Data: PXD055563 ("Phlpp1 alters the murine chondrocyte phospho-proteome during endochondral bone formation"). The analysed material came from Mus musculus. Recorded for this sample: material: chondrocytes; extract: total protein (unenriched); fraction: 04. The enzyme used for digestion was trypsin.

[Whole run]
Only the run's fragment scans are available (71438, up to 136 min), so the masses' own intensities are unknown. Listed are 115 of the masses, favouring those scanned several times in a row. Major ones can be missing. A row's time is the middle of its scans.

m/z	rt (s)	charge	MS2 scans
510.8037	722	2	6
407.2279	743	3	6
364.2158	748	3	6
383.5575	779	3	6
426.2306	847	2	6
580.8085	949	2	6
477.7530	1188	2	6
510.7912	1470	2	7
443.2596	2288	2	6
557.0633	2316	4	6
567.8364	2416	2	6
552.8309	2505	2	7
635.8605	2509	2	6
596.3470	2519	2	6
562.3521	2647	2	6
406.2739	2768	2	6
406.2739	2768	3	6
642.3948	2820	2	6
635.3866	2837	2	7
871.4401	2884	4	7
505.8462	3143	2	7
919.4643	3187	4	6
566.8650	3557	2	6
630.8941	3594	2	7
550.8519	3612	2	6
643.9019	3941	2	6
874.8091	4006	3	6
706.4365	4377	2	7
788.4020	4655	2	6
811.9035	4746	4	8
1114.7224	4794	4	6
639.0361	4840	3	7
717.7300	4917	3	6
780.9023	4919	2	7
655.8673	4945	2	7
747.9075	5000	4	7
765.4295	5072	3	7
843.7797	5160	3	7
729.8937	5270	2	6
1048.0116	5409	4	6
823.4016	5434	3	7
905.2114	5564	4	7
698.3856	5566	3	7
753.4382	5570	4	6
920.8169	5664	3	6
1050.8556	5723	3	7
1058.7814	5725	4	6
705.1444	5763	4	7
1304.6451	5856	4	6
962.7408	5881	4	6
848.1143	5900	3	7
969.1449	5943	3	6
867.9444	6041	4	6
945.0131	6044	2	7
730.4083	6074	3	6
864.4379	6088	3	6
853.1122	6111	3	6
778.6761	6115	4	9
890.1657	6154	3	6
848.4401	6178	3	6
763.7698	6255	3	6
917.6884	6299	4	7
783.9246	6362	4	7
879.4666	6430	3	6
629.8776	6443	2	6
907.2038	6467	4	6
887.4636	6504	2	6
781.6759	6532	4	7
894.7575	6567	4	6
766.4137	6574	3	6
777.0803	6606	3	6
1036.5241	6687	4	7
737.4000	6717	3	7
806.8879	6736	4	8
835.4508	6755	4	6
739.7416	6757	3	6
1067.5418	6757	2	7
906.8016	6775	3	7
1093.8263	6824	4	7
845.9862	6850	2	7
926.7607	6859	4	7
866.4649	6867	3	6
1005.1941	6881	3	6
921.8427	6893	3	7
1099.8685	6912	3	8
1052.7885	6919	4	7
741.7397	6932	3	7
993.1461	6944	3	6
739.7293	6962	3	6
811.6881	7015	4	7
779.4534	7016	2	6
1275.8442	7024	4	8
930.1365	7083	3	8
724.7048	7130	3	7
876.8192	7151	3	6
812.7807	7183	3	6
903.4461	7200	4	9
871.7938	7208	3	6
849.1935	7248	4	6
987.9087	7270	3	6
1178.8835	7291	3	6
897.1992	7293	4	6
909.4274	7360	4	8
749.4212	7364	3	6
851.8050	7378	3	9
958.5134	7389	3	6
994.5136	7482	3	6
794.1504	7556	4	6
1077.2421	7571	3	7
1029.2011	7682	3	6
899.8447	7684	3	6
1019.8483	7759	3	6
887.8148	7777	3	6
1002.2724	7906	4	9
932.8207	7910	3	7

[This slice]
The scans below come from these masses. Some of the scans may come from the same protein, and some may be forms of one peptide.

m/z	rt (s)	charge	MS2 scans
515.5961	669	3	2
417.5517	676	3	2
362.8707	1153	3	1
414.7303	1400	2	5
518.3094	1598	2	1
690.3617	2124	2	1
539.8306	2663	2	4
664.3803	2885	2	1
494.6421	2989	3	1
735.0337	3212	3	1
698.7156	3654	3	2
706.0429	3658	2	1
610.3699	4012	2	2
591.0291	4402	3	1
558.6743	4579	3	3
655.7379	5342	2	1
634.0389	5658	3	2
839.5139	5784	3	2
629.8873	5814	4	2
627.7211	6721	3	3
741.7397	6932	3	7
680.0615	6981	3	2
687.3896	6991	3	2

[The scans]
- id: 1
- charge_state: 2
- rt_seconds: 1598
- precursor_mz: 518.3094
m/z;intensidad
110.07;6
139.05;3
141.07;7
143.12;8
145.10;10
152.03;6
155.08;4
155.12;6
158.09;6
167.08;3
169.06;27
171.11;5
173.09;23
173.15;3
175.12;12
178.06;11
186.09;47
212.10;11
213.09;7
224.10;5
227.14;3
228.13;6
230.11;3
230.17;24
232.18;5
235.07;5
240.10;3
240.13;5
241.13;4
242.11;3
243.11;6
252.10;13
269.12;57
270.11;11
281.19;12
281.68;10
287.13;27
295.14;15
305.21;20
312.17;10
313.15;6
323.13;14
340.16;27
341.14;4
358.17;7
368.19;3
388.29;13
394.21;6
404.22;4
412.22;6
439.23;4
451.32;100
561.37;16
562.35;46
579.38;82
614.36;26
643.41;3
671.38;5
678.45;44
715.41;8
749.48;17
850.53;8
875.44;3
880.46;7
Top hit: GQTAVQK[+304.2071]
Confidence: 99%
Interpreted peaks:
451.32	y1+
579.38	y2+
678.45	y3+
749.48	y4+
850.53	y5+
186.09	b2+
287.13	b3+
358.17	b4+
561.37	y2-H2O+
562.35	y2-NH3+
169.06	b2-NH3+
269.12	b3-H2O+
270.11	b3-NH3+
340.16	b4-H2O+
341.14	b4-NH3+
439.23	b5-H2O+
158.09	a2+
143.12	AV-CO internal
145.10	TA-CO internal
155.08	TA-H2O internal
171.11	AV internal
173.09	TA internal
212.10	QT-H2O internal
228.13	VQ internal
230.11	QT internal
305.21	tag ion

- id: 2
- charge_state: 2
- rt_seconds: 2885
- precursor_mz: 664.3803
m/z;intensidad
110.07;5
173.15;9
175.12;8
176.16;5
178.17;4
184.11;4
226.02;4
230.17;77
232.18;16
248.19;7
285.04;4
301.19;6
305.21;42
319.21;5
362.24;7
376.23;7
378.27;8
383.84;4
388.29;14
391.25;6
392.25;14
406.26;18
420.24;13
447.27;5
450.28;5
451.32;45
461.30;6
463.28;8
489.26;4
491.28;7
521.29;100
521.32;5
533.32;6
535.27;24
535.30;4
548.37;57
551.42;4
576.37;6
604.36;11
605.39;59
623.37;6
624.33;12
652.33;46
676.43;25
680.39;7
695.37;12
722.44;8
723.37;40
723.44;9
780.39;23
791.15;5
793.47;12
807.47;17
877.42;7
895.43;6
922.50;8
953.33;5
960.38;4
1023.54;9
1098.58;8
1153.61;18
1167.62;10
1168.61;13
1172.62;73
Top hit: [+304.2071]-TDMAGPK[+304.2071]
Confidence: 99%
Interpreted peaks:
451.32	y1+
548.37	y2+
605.39	y3+
676.43	y4+
807.47	y5+
922.50	y6+
406.26	b1+
521.29	b2+
652.33	b3+
723.37	b4+
780.39	b5+
378.27	a1+
624.33	a3+
695.37	a4+
305.21	tag ion

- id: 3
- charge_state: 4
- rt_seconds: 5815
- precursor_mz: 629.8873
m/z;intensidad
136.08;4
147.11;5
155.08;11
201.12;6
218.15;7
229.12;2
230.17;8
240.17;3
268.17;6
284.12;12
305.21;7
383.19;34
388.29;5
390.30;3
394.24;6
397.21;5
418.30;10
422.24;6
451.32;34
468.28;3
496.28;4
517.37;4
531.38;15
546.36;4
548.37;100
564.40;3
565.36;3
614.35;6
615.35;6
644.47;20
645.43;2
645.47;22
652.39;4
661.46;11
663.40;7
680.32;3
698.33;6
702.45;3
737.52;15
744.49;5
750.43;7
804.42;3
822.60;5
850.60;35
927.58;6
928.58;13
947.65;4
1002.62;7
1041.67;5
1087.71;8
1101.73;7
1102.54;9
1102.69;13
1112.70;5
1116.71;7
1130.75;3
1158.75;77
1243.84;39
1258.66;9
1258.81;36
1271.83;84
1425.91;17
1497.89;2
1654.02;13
Top hit: [+304.2071]-K[+304.2071]LPPGGIPGIDLSDPK[+304.2071]
Confidence: 99%
Interpreted peaks:
451.32	y1+
548.37	y2+
663.40	y3+
750.43	y4+
737.52	b1+
850.60	b2+
947.65	b3+
1101.73	b5+
1158.75	b6+
1271.83	b7+
1425.91	b9+
1654.02	b11+
614.35	y9-H2O++
822.60	a2+
1130.75	a6+
1243.84	a7+
155.08	PG internal
201.12	LS internal
229.12	ID internal
268.17	GIP internal
383.19	PGID internal
422.24	PPGGI internal
496.28	PGIDL internal
305.21	tag ion

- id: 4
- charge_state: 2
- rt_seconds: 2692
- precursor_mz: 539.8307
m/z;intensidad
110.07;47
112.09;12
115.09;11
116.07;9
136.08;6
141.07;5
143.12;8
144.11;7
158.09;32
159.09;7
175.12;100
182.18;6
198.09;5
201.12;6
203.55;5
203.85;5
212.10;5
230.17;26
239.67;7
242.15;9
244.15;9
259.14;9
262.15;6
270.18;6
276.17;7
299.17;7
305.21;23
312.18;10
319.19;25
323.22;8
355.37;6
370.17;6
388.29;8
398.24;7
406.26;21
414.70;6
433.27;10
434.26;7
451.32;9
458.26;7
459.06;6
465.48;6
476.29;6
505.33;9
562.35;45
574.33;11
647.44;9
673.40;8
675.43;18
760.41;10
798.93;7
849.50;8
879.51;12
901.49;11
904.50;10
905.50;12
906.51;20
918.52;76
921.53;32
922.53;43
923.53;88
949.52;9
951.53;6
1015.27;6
Top hit: [+304.2071]-TVGLQTR
Confidence: 98%
Interpreted peaks:
175.12	y1+
276.17	y2+
574.33	y5+
673.40	y6+
406.26	b1+
505.33	b2+
562.35	b3+
675.43	b4+
158.09	y1-NH3+
259.14	y2-NH3+
647.44	a4+
270.18	VGL internal
299.17	GLQ internal
398.24	VGLQ internal
112.09	imm R-NH3
305.21	tag ion

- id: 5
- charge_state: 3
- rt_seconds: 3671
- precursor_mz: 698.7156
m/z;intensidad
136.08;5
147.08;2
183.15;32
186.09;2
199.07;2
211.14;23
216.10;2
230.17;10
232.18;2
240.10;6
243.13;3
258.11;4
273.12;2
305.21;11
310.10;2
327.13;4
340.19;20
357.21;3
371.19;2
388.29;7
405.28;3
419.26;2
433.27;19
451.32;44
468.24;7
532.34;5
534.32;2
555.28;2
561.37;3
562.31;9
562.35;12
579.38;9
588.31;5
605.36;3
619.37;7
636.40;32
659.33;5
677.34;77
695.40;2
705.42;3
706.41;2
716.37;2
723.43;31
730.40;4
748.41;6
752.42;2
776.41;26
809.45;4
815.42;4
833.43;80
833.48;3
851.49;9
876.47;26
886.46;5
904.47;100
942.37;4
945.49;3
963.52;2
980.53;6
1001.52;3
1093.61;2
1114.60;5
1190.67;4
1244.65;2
Top hit: [+304.2071]-QEDVGAPLEQSGQK[+304.2071]
Confidence: 99%
Interpreted peaks:
451.32	y1+
579.38	y2+
636.40	y3+
723.43	y4+
851.49	y5+
980.53	y6+
1093.61	y7+
1190.67	y8+
433.27	b1+
562.31	b2+
677.34	b3+
776.41	b4+
833.43	b5+
904.47	b6+
1001.52	b7+
1114.60	b8+
561.37	y2-H2O+
562.35	y2-NH3+
619.37	y3-NH3+
705.42	y4-H2O+
706.41	y4-NH3+
833.48	y5-H2O+
659.33	b3-H2O+
815.42	b5-H2O+
886.46	b6-H2O+
405.28	a1+
534.32	a2+
748.41	a4+
876.47	a6+
183.15	PL-CO internal
186.09	GQ internal
211.14	PL internal
216.10	QS internal
240.10	EQ-H2O internal
243.13	LE internal
258.11	EQ internal
273.12	QSG internal
340.19	PLE internal
371.19	LEQ internal
468.24	PLEQ internal
555.28	PLEQS internal
305.21	tag ion

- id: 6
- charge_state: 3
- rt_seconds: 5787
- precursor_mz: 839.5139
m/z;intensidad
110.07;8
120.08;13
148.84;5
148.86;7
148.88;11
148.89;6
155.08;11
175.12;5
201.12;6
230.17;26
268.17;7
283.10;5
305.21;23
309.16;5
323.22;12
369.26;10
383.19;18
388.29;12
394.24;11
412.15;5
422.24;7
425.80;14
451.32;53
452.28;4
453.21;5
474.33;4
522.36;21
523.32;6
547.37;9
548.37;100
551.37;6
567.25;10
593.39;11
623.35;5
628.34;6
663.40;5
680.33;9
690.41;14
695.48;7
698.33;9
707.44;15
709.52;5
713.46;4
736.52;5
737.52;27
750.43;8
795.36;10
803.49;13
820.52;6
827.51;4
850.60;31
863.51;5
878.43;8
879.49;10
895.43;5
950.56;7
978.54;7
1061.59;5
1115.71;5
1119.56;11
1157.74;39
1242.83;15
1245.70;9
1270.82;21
Same neutral mass as scan 3, at another charge and at about the same time. The peaks in common include that scan's b1+, b2+, y1+, y2+, y3+ and y4+.
Top hit: [+304.2071]-K[+304.2071]LPPGGIPGIDLSDPK[+304.2071]
Confidence: 99%
Interpreted peaks:
451.32	y1+
548.37	y2+
663.40	y3+
750.43	y4+
863.51	y5+
978.54	y6+
1245.70	y9+
623.35	y9++
737.52	b1+
369.26	b1++
850.60	b2+
425.80	b2++
474.33	b3++
551.37	b5++
713.46	b9++
827.51	b11++
709.52	a1+
268.17	GIP internal
309.16	PPGG internal
383.19	PGID internal
422.24	PPGGI internal
305.21	tag ion

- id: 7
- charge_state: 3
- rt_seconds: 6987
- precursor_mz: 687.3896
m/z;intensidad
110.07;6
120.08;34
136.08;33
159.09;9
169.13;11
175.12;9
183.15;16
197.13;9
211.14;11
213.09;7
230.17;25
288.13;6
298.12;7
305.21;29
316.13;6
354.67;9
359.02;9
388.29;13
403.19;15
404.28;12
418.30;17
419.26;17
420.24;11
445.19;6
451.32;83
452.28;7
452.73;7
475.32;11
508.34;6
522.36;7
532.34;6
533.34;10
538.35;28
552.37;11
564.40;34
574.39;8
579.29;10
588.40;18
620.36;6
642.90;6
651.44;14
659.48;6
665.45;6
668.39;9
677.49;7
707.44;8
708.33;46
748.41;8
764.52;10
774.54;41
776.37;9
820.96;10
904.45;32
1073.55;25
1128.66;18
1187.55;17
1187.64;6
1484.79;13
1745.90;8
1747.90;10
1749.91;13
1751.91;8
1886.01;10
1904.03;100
Top hit: [+304.2071]-DSPGDFLELPIVK[+304.2071] with a sodium ion in place of a proton (+21.982 Da) (unlocalised)
Confidence: 25%
Close rivals: none of these (confidence 75%)
Interpreted peaks:
451.32	y1+
642.90	y8++
820.96	y12++
420.24	b1+
776.37	b5+
1187.55	b8+
120.08	imm F
305.21	tag ion

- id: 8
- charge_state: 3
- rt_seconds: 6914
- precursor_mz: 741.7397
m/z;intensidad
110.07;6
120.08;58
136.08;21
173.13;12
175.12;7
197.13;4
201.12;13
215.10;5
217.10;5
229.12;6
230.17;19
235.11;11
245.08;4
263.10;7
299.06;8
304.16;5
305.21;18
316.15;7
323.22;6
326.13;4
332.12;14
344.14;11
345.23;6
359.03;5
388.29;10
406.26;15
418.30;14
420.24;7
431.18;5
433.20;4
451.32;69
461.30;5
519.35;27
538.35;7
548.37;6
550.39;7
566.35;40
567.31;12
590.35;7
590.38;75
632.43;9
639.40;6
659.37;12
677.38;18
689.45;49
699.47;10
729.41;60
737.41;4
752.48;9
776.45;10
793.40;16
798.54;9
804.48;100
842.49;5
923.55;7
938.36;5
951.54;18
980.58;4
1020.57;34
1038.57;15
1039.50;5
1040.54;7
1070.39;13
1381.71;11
Top hit: [+304.2071]-TIAVDFSLDDIYDK[+304.2071]
Confidence: 99%
Interpreted peaks:
451.32	y1+
566.35	y2+
729.41	y3+
842.49	y4+
406.26	b1+
519.35	b2+
590.38	b3+
689.45	b4+
804.48	b5+
951.54	b6+
1038.57	b7+
1381.71	b10+
1020.57	b7-H2O+
923.55	a6+
173.13	SL-CO internal
201.12	SL internal
215.10	VD internal
217.10	FS-H2O internal
229.12	LD internal
235.11	FS internal
263.10	DF internal
316.15	SLD internal
344.14	LDD internal
431.18	SLDD internal
120.08	imm F
136.08	imm Y
305.21	tag ion
Probably co-isolated: [+304.2071]-GVESVFDIMEMEDEER (3+), giving y1+ 175.12, y2+ 304.16, y3+ 433.20, b2+ 461.30, b3+ 590.35, b4+ 677.38, b5+ 776.45

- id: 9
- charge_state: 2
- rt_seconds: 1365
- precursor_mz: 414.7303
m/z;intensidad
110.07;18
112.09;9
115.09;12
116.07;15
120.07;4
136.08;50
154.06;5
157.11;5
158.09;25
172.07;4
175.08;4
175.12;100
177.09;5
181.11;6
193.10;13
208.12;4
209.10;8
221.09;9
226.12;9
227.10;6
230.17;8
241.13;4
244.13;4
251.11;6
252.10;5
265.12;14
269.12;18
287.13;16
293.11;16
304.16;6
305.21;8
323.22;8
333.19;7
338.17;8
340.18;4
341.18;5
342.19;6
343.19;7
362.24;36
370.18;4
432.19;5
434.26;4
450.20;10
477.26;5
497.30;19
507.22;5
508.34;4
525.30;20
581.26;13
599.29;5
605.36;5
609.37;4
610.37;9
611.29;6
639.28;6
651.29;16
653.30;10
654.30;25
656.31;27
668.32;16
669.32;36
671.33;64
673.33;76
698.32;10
Top hit: not identified

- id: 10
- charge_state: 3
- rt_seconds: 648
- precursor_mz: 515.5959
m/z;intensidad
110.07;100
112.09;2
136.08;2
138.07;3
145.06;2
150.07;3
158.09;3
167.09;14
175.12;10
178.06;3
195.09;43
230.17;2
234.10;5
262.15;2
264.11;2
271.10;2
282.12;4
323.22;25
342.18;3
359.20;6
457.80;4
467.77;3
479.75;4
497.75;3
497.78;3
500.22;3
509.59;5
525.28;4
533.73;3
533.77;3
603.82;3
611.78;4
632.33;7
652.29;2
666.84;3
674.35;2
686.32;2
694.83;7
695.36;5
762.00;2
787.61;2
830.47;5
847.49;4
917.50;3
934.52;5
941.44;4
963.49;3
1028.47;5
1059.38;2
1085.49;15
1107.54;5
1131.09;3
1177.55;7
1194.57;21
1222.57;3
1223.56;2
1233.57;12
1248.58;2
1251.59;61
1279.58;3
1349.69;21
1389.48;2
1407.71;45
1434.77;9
Top hit: unidentified

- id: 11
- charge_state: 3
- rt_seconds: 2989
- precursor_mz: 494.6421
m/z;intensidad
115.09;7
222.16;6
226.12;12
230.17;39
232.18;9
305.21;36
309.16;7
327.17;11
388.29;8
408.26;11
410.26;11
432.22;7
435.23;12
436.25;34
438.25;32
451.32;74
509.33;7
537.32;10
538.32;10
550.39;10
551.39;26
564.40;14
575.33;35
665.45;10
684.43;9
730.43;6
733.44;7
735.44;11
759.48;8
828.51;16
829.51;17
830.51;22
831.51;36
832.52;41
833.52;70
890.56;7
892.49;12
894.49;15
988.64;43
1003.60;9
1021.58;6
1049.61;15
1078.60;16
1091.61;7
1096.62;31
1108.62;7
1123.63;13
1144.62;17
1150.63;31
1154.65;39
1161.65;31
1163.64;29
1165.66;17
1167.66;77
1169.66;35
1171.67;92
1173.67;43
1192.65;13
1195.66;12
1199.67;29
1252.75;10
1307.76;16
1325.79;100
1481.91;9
Top hit: [+304.2071]-MRPQTLK[+304.2071]
Confidence: 90%
Interpreted peaks:
451.32	y1+
564.40	y2+
665.45	y3+
890.56	y5+
436.25	b1+
575.33	b2-NH3+
408.26	a1+
1481.91	p+
305.21	tag ion

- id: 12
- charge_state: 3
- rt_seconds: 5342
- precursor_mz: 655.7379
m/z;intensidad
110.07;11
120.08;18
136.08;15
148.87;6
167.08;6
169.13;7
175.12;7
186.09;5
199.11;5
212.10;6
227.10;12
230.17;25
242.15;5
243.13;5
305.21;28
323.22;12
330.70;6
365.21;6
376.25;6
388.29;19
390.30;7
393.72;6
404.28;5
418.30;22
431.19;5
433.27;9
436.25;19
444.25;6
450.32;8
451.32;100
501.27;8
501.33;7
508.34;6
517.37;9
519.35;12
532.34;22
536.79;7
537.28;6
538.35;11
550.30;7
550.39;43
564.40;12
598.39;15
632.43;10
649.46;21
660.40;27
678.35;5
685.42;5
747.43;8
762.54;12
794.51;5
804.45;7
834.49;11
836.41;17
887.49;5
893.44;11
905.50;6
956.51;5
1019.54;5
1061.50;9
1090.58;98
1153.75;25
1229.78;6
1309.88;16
Top hit: [+304.2071]-AGVQSGTNALLVVK[+304.2071]
Confidence: 99%
Interpreted peaks:
451.32	y1+
550.39	y2+
649.46	y3+
762.54	y4+
376.25	b1+
433.27	b2+
532.34	b3+
660.40	b4+
747.43	b5+
804.45	b6+
905.50	b7+
1019.54	b8+
1090.58	b9+
632.43	y3-NH3+
887.49	b7-H2O+
186.09	NA internal
305.21	tag ion

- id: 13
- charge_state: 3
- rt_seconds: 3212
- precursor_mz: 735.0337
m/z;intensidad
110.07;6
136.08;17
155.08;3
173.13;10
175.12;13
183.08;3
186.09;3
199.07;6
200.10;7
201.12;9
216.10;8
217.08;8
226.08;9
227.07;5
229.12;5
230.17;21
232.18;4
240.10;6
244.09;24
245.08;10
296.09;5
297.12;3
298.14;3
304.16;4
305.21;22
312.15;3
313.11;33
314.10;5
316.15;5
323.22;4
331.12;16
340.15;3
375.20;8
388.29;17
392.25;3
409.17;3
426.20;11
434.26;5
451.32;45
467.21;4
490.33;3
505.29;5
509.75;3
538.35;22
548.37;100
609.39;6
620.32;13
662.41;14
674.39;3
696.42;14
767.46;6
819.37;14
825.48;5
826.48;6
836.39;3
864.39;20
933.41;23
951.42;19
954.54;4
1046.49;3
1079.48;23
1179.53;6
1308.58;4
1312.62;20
Top hit: [+304.2071]-EADDESLDEQASASK[+304.2071]
Confidence: 99%
Interpreted peaks:
451.32	y1+
538.35	y2+
609.39	y3+
696.42	y4+
767.46	y5+
434.26	b1+
505.29	b2+
620.32	b3+
864.39	b5+
951.42	b6+
1179.53	b8+
1308.58	b9+
933.41	b6-H2O+
1046.49	b7-H2O+
836.39	a5+
298.14	SLD-H2O internal
316.15	SLD internal
305.21	tag ion

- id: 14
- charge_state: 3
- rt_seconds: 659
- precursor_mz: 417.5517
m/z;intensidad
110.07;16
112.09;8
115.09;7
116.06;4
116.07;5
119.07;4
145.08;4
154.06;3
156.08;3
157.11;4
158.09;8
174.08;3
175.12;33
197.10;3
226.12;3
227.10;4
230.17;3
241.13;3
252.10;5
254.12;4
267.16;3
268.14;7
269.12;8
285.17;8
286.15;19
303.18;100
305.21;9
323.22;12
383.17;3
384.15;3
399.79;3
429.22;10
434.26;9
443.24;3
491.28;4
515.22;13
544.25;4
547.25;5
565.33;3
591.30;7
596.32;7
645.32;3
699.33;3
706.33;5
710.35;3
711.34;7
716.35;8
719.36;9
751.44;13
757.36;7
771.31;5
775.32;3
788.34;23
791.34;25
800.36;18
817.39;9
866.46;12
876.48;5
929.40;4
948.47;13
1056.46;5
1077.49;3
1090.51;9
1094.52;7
Top hit: [+304.2071]-EGGREDQR
Confidence: 99%
Interpreted peaks:
175.12	y1+
303.18	y2+
547.25	y4+
817.39	y7+
434.26	b1+
491.28	b2+
948.47	b6+
157.11	y1-H2O+
158.09	y1-NH3+
285.17	y2-H2O+
286.15	y2-NH3+
800.36	y7-NH3+
112.09	imm R-NH3
305.21	tag ion

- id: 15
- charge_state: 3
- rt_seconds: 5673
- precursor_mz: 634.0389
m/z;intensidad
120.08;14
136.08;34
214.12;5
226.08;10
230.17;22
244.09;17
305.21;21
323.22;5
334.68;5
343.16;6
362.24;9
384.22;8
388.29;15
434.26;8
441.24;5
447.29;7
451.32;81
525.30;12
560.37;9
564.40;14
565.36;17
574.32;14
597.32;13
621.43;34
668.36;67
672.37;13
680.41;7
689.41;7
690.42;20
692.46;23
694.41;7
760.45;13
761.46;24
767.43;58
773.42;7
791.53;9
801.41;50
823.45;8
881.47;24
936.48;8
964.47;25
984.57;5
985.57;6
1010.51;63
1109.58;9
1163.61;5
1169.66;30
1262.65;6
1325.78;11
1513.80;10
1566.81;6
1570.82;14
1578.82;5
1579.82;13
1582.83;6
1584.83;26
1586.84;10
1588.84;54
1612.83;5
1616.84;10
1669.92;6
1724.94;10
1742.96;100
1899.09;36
Top hit: [+304.2071]-EYAVNEVVAGIK[+304.2071]
Confidence: 99%
Interpreted peaks:
451.32	y1+
564.40	y2+
621.43	y3+
692.46	y4+
791.53	y5+
434.26	b1+
597.32	b2+
668.36	b3+
767.43	b4+
881.47	b5+
1010.51	b6+
1109.58	b7+
1262.65	b9-NH3+
343.16	VNE internal
136.08	imm Y
305.21	tag ion

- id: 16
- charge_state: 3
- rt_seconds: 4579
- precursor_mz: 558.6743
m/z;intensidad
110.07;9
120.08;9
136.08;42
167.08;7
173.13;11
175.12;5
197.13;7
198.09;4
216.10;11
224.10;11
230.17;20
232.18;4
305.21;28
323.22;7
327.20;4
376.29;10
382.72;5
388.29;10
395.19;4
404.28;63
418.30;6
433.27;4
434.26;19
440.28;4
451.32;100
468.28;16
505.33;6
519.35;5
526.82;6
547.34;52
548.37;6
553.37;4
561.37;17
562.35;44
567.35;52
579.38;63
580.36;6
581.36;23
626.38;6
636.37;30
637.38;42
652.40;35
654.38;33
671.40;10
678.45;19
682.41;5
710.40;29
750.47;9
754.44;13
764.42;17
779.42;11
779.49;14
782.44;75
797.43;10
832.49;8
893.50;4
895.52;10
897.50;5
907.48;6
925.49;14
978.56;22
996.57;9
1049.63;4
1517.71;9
Top hit: [+304.2071]-VYSQLTVQK[+304.2071]
Confidence: 99%
Interpreted peaks:
451.32	y1+
579.38	y2+
678.45	y3+
779.49	y4+
404.28	b1+
567.35	b2+
654.38	b3+
782.44	b4+
895.52	b5+
996.57	b6+
561.37	y2-H2O+
562.35	y2-NH3+
636.37	b3-H2O+
764.42	b4-H2O+
978.56	b6-H2O+
376.29	a1+
626.38	a3+
754.44	a4+
198.09	SQ-H2O internal
216.10	SQ internal
136.08	imm Y
305.21	tag ion

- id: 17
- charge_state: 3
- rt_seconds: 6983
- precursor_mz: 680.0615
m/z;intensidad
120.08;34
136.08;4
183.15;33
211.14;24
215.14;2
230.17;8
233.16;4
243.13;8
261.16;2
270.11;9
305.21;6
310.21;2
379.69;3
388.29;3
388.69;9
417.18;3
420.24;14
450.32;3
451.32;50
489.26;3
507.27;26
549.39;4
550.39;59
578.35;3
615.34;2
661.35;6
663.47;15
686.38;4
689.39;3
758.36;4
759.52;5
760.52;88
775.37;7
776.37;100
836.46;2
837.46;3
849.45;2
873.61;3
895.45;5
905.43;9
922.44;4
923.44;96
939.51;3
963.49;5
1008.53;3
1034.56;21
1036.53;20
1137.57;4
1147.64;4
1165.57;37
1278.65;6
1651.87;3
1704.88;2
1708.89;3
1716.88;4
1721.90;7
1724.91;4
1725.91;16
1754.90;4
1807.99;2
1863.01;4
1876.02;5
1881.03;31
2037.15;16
Top hit: [+304.2071]-DSPGDFLELPIVK[+304.2071]
Confidence: 99%
Interpreted peaks:
451.32	y1+
550.39	y2+
663.47	y3+
760.52	y4+
873.61	y5+
420.24	b1+
507.27	b2+
661.35	b4+
776.37	b5+
923.44	b6+
1036.53	b7+
1165.57	b8+
1278.65	b9+
489.26	b2-H2O+
758.36	b5-H2O+
905.43	b6-H2O+
895.45	a6+
1008.53	a7+
1137.57	a8+
183.15	LP-CO internal
211.14	LP internal
215.14	LE-CO internal
233.16	FL-CO internal
243.13	LE internal
261.16	FL internal
270.11	PGD internal
310.21	PIV internal
417.18	PGDF internal
120.08	imm F
305.21	tag ion

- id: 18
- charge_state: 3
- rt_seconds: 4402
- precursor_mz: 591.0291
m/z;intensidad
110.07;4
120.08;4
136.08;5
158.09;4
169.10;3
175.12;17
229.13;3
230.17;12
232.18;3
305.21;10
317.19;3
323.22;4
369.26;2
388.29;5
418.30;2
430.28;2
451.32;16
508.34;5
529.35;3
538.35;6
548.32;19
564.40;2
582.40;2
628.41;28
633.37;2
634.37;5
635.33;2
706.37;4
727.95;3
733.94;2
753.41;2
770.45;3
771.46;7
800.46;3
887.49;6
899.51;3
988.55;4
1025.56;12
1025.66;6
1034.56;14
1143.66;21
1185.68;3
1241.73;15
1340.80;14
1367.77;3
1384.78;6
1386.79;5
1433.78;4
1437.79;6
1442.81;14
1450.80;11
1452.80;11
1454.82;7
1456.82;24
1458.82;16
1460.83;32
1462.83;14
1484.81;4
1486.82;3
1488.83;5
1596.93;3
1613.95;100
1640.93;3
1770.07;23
Top hit: [+304.2071]-K[+304.2071]FSGDVVLAAR
Confidence: 99%
Interpreted peaks:
175.12	y1+
317.19	y3+
430.28	y4+
529.35	y5+
628.41	y6+
800.46	y8+
887.49	y9+
1034.56	y10+
369.26	b1++
1143.66	b5+
727.95	b8++
158.09	y1-NH3+
229.13	y2-NH3+
120.08	imm F
305.21	tag ion

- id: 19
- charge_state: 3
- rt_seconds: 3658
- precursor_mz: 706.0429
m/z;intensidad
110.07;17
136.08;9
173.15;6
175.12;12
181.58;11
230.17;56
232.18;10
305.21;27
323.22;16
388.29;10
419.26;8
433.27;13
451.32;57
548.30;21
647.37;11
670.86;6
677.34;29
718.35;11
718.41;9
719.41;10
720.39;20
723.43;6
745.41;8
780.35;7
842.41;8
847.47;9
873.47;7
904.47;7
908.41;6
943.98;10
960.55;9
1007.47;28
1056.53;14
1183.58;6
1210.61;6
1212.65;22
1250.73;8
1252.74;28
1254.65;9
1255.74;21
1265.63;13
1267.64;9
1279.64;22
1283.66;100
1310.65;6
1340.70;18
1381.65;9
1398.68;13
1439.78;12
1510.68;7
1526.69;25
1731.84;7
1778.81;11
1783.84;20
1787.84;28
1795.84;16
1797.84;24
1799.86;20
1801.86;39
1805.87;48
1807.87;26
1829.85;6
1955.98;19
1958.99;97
Relative to scan 5, the neutral mass is about 21.98 Da heavier. Shared peaks include scan 5's b1+, b3+, b6+, y1+ and y4+. Moved by the same mass: that scan's y8+ to 1212.65.
Top hit: [+304.2071]-QEDVGAPLEQSGQK[+304.2071] plus a sodium ion in place of a proton (+21.982 Da), site not determined
Confidence: 90%
Interpreted peaks:
451.32	y1+
723.43	y4+
1212.65	y8+
1340.70	y10+
670.86	y10++
1439.78	y11+
720.39	y11++
433.27	b1+
677.34	b3+
904.47	b6+
1265.63	b9+
305.21	tag ion

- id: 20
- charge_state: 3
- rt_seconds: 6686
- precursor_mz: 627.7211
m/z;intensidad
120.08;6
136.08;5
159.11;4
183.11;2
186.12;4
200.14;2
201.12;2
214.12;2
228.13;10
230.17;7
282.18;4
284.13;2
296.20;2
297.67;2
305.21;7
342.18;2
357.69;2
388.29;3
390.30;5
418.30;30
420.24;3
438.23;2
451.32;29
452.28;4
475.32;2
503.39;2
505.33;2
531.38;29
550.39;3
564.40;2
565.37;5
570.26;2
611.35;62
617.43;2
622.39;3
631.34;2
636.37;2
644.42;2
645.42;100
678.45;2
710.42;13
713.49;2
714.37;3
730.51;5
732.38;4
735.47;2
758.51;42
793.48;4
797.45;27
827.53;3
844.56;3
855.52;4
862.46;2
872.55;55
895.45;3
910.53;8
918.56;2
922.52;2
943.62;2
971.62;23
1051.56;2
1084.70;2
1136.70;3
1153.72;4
Top hit: [+304.2071]-LININVLSVC[+57.0215]K[+304.2071]
Confidence: 99%
Interpreted peaks:
451.32	y1+
611.35	y2+
710.42	y3+
797.45	y4+
910.53	y5+
418.30	b1+
531.38	b2+
645.42	b3+
758.51	b4+
872.55	b5+
971.62	b6+
1084.70	b7+
297.67	y2-NH3++
855.52	b5-NH3+
1153.72	b8-H2O+
390.30	a1+
503.39	a2+
617.43	a3+
730.51	a4+
844.56	a5+
943.62	a6+
183.11	LS-H2O internal
186.12	NV-CO internal
200.14	IN-CO internal
201.12	LS internal
214.12	NV internal
228.13	IN internal
342.18	NIN internal
305.21	tag ion

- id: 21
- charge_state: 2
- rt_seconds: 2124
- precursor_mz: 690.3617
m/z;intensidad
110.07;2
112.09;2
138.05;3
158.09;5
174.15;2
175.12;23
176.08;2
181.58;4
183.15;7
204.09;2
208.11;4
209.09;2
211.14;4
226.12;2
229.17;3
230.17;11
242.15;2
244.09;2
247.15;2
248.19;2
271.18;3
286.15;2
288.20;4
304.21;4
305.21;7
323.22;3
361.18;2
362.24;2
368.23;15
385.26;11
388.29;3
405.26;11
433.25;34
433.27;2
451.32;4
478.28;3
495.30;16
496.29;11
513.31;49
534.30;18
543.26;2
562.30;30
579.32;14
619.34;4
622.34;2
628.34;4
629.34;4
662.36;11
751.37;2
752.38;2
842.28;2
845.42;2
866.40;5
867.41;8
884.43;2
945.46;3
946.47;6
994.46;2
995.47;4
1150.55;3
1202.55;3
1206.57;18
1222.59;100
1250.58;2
Top hit: [+304.2071]-ETSEDQPIR via the M+1 peak
Confidence: 90%
Interpreted peaks:
175.12	y1+
288.20	y2+
385.26	y3+
513.31	y4+
628.34	y5+
945.46	y8+
622.34	b3+
751.37	b4+
866.40	b5+
994.46	b6+
158.09	y1-NH3+
271.18	y2-NH3+
368.23	y3-NH3+
495.30	y4-H2O+
496.29	y4-NH3+
112.09	imm R-NH3
305.21	tag ion
629.34	y5+ iso1
752.38	b4+ iso1
867.41	b5+ iso1
946.47	y8+ iso1
995.47	b6+ iso1

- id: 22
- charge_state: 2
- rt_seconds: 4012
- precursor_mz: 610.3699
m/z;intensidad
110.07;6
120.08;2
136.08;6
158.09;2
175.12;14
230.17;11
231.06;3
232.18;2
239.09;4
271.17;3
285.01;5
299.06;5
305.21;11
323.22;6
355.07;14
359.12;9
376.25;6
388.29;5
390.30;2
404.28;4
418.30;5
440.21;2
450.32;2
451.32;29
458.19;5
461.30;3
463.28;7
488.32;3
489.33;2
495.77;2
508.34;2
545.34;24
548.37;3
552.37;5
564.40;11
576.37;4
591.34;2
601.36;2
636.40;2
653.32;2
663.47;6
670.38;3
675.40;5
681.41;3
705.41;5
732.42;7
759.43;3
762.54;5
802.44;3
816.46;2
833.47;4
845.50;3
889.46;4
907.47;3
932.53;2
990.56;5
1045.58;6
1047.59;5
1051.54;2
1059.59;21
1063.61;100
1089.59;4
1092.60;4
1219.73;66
Top hit: [+304.2071]-LAADGTVLR
Confidence: 99%
Interpreted peaks:
175.12	y1+
488.32	y4+
545.34	y5+
802.44	y8+
418.30	b1+
489.33	b2+
675.40	b4+
732.42	b5+
833.47	b6+
932.53	b7+
158.09	y1-NH3+
271.17	y2-NH3+
390.30	a1+
601.36	p-H2O++
1219.73	p+
305.21	tag ion

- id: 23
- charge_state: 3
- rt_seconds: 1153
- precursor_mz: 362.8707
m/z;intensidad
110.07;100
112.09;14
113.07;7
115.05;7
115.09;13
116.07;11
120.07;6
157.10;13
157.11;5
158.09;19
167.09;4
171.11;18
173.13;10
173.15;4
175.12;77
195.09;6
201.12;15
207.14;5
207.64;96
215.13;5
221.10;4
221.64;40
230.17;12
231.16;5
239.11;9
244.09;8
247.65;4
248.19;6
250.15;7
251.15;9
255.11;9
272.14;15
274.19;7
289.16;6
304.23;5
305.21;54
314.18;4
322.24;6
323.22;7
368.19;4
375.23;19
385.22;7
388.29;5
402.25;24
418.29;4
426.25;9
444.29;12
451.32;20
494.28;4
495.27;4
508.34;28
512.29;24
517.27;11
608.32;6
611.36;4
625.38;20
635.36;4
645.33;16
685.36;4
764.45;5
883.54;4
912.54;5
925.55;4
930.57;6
Top hit: [+304.2071]-HGADINR
Confidence: 99%
Interpreted peaks:
175.12	y1+
289.16	y2+
402.25	y3+
517.27	y4+
645.33	y6+
221.64	b1++
250.15	b2++
685.36	b4+
157.11	y1-H2O+
158.09	y1-NH3+
272.14	y2-NH3+
385.22	y3-NH3+
244.09	GAD internal
110.07	imm H
112.09	imm R-NH3
305.21	tag ion

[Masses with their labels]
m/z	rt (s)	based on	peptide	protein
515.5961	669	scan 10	unknown	-
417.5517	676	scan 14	[+304.2071]-EGGREDQR	Cwc22
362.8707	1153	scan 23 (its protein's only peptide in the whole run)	[+304.2071]-HGADINR	Asb6 (rests on one peptide)
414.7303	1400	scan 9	unknown	-
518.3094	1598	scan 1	GQTAVQK[+304.2071]	Cbr1
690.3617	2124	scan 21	[+304.2071]-ETSEDQPIR via the M+1 peak	-
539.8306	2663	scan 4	[+304.2071]-TVGLQTR	Hsd17b12
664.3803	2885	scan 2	[+304.2071]-TDMAGPK[+304.2071]	Cbr1
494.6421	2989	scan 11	[+304.2071]-MRPQTLK[+304.2071]	Eps8l2
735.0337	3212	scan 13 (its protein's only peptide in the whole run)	[+304.2071]-EADDESLDEQASASK[+304.2071]	Cdc42ep4 (rests on one peptide)
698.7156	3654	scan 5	[+304.2071]-QEDVGAPLEQSGQK[+304.2071]	Eps8l2
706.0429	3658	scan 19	[+304.2071]-QEDVGAPLEQSGQK[+304.2071], carrying a sodium ion in place of a proton (+21.982 Da) at an undetermined site	Eps8l2
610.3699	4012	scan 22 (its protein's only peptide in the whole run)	[+304.2071]-LAADGTVLR	Nt5dc1 (rests on one peptide)
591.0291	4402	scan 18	[+304.2071]-K[+304.2071]FSGDVVLAAR	Cbr1
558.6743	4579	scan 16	[+304.2071]-VYSQLTVQK[+304.2071]	Eps8l2
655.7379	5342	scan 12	[+304.2071]-AGVQSGTNALLVVK[+304.2071]	Paf1
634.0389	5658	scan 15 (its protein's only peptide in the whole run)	[+304.2071]-EYAVNEVVAGIK[+304.2071]	Morf4l1 (rests on one peptide)
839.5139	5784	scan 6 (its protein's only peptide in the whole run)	[+304.2071]-K[+304.2071]LPPGGIPGIDLSDPK[+304.2071]	Yy1 (rests on one peptide)
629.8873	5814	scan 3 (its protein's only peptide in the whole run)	[+304.2071]-K[+304.2071]LPPGGIPGIDLSDPK[+304.2071]	Yy1 (rests on one peptide)
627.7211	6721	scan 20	[+304.2071]-LININVLSVC[+57.0215]K[+304.2071]	Hsd17b12
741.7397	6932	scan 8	[+304.2071]-TIAVDFSLDDIYDK[+304.2071]	Hsd17b12
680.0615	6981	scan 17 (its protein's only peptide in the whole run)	[+304.2071]-DSPGDFLELPIVK[+304.2071]	Nup98 (rests on one peptide)
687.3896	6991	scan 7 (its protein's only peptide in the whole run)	[+304.2071]-DSPGDFLELPIVK[+304.2071] plus a sodium ion in place of a proton (+21.982 Da), site not determined (only a guess)	Nup98, if the peptide is right (rests on one peptide)

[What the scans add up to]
- Scans 1, 2 and 18: 3 peptides of Carbonyl reductase [NADPH] 1 (Cbr1, P48758). These scans cover residues 28-38, 43-49 and 233-239 of its 277 residues.
- Scans 4, 8 and 20: 3 peptides of Very-long-chain 3-oxoacyl-CoA reductase (Hsd17b12, O70503). These scans cover residues 104-117, 157-167 and 262-268 of its 312 residues.
- Scans 5, 11, 16 and 19: 3 peptides of Epidermal growth factor receptor kinase substrate 8-like protein 2 (Eps8l2, Q99K30). These scans cover residues 180-186, 554-567 and 680-688 of its 729 residues.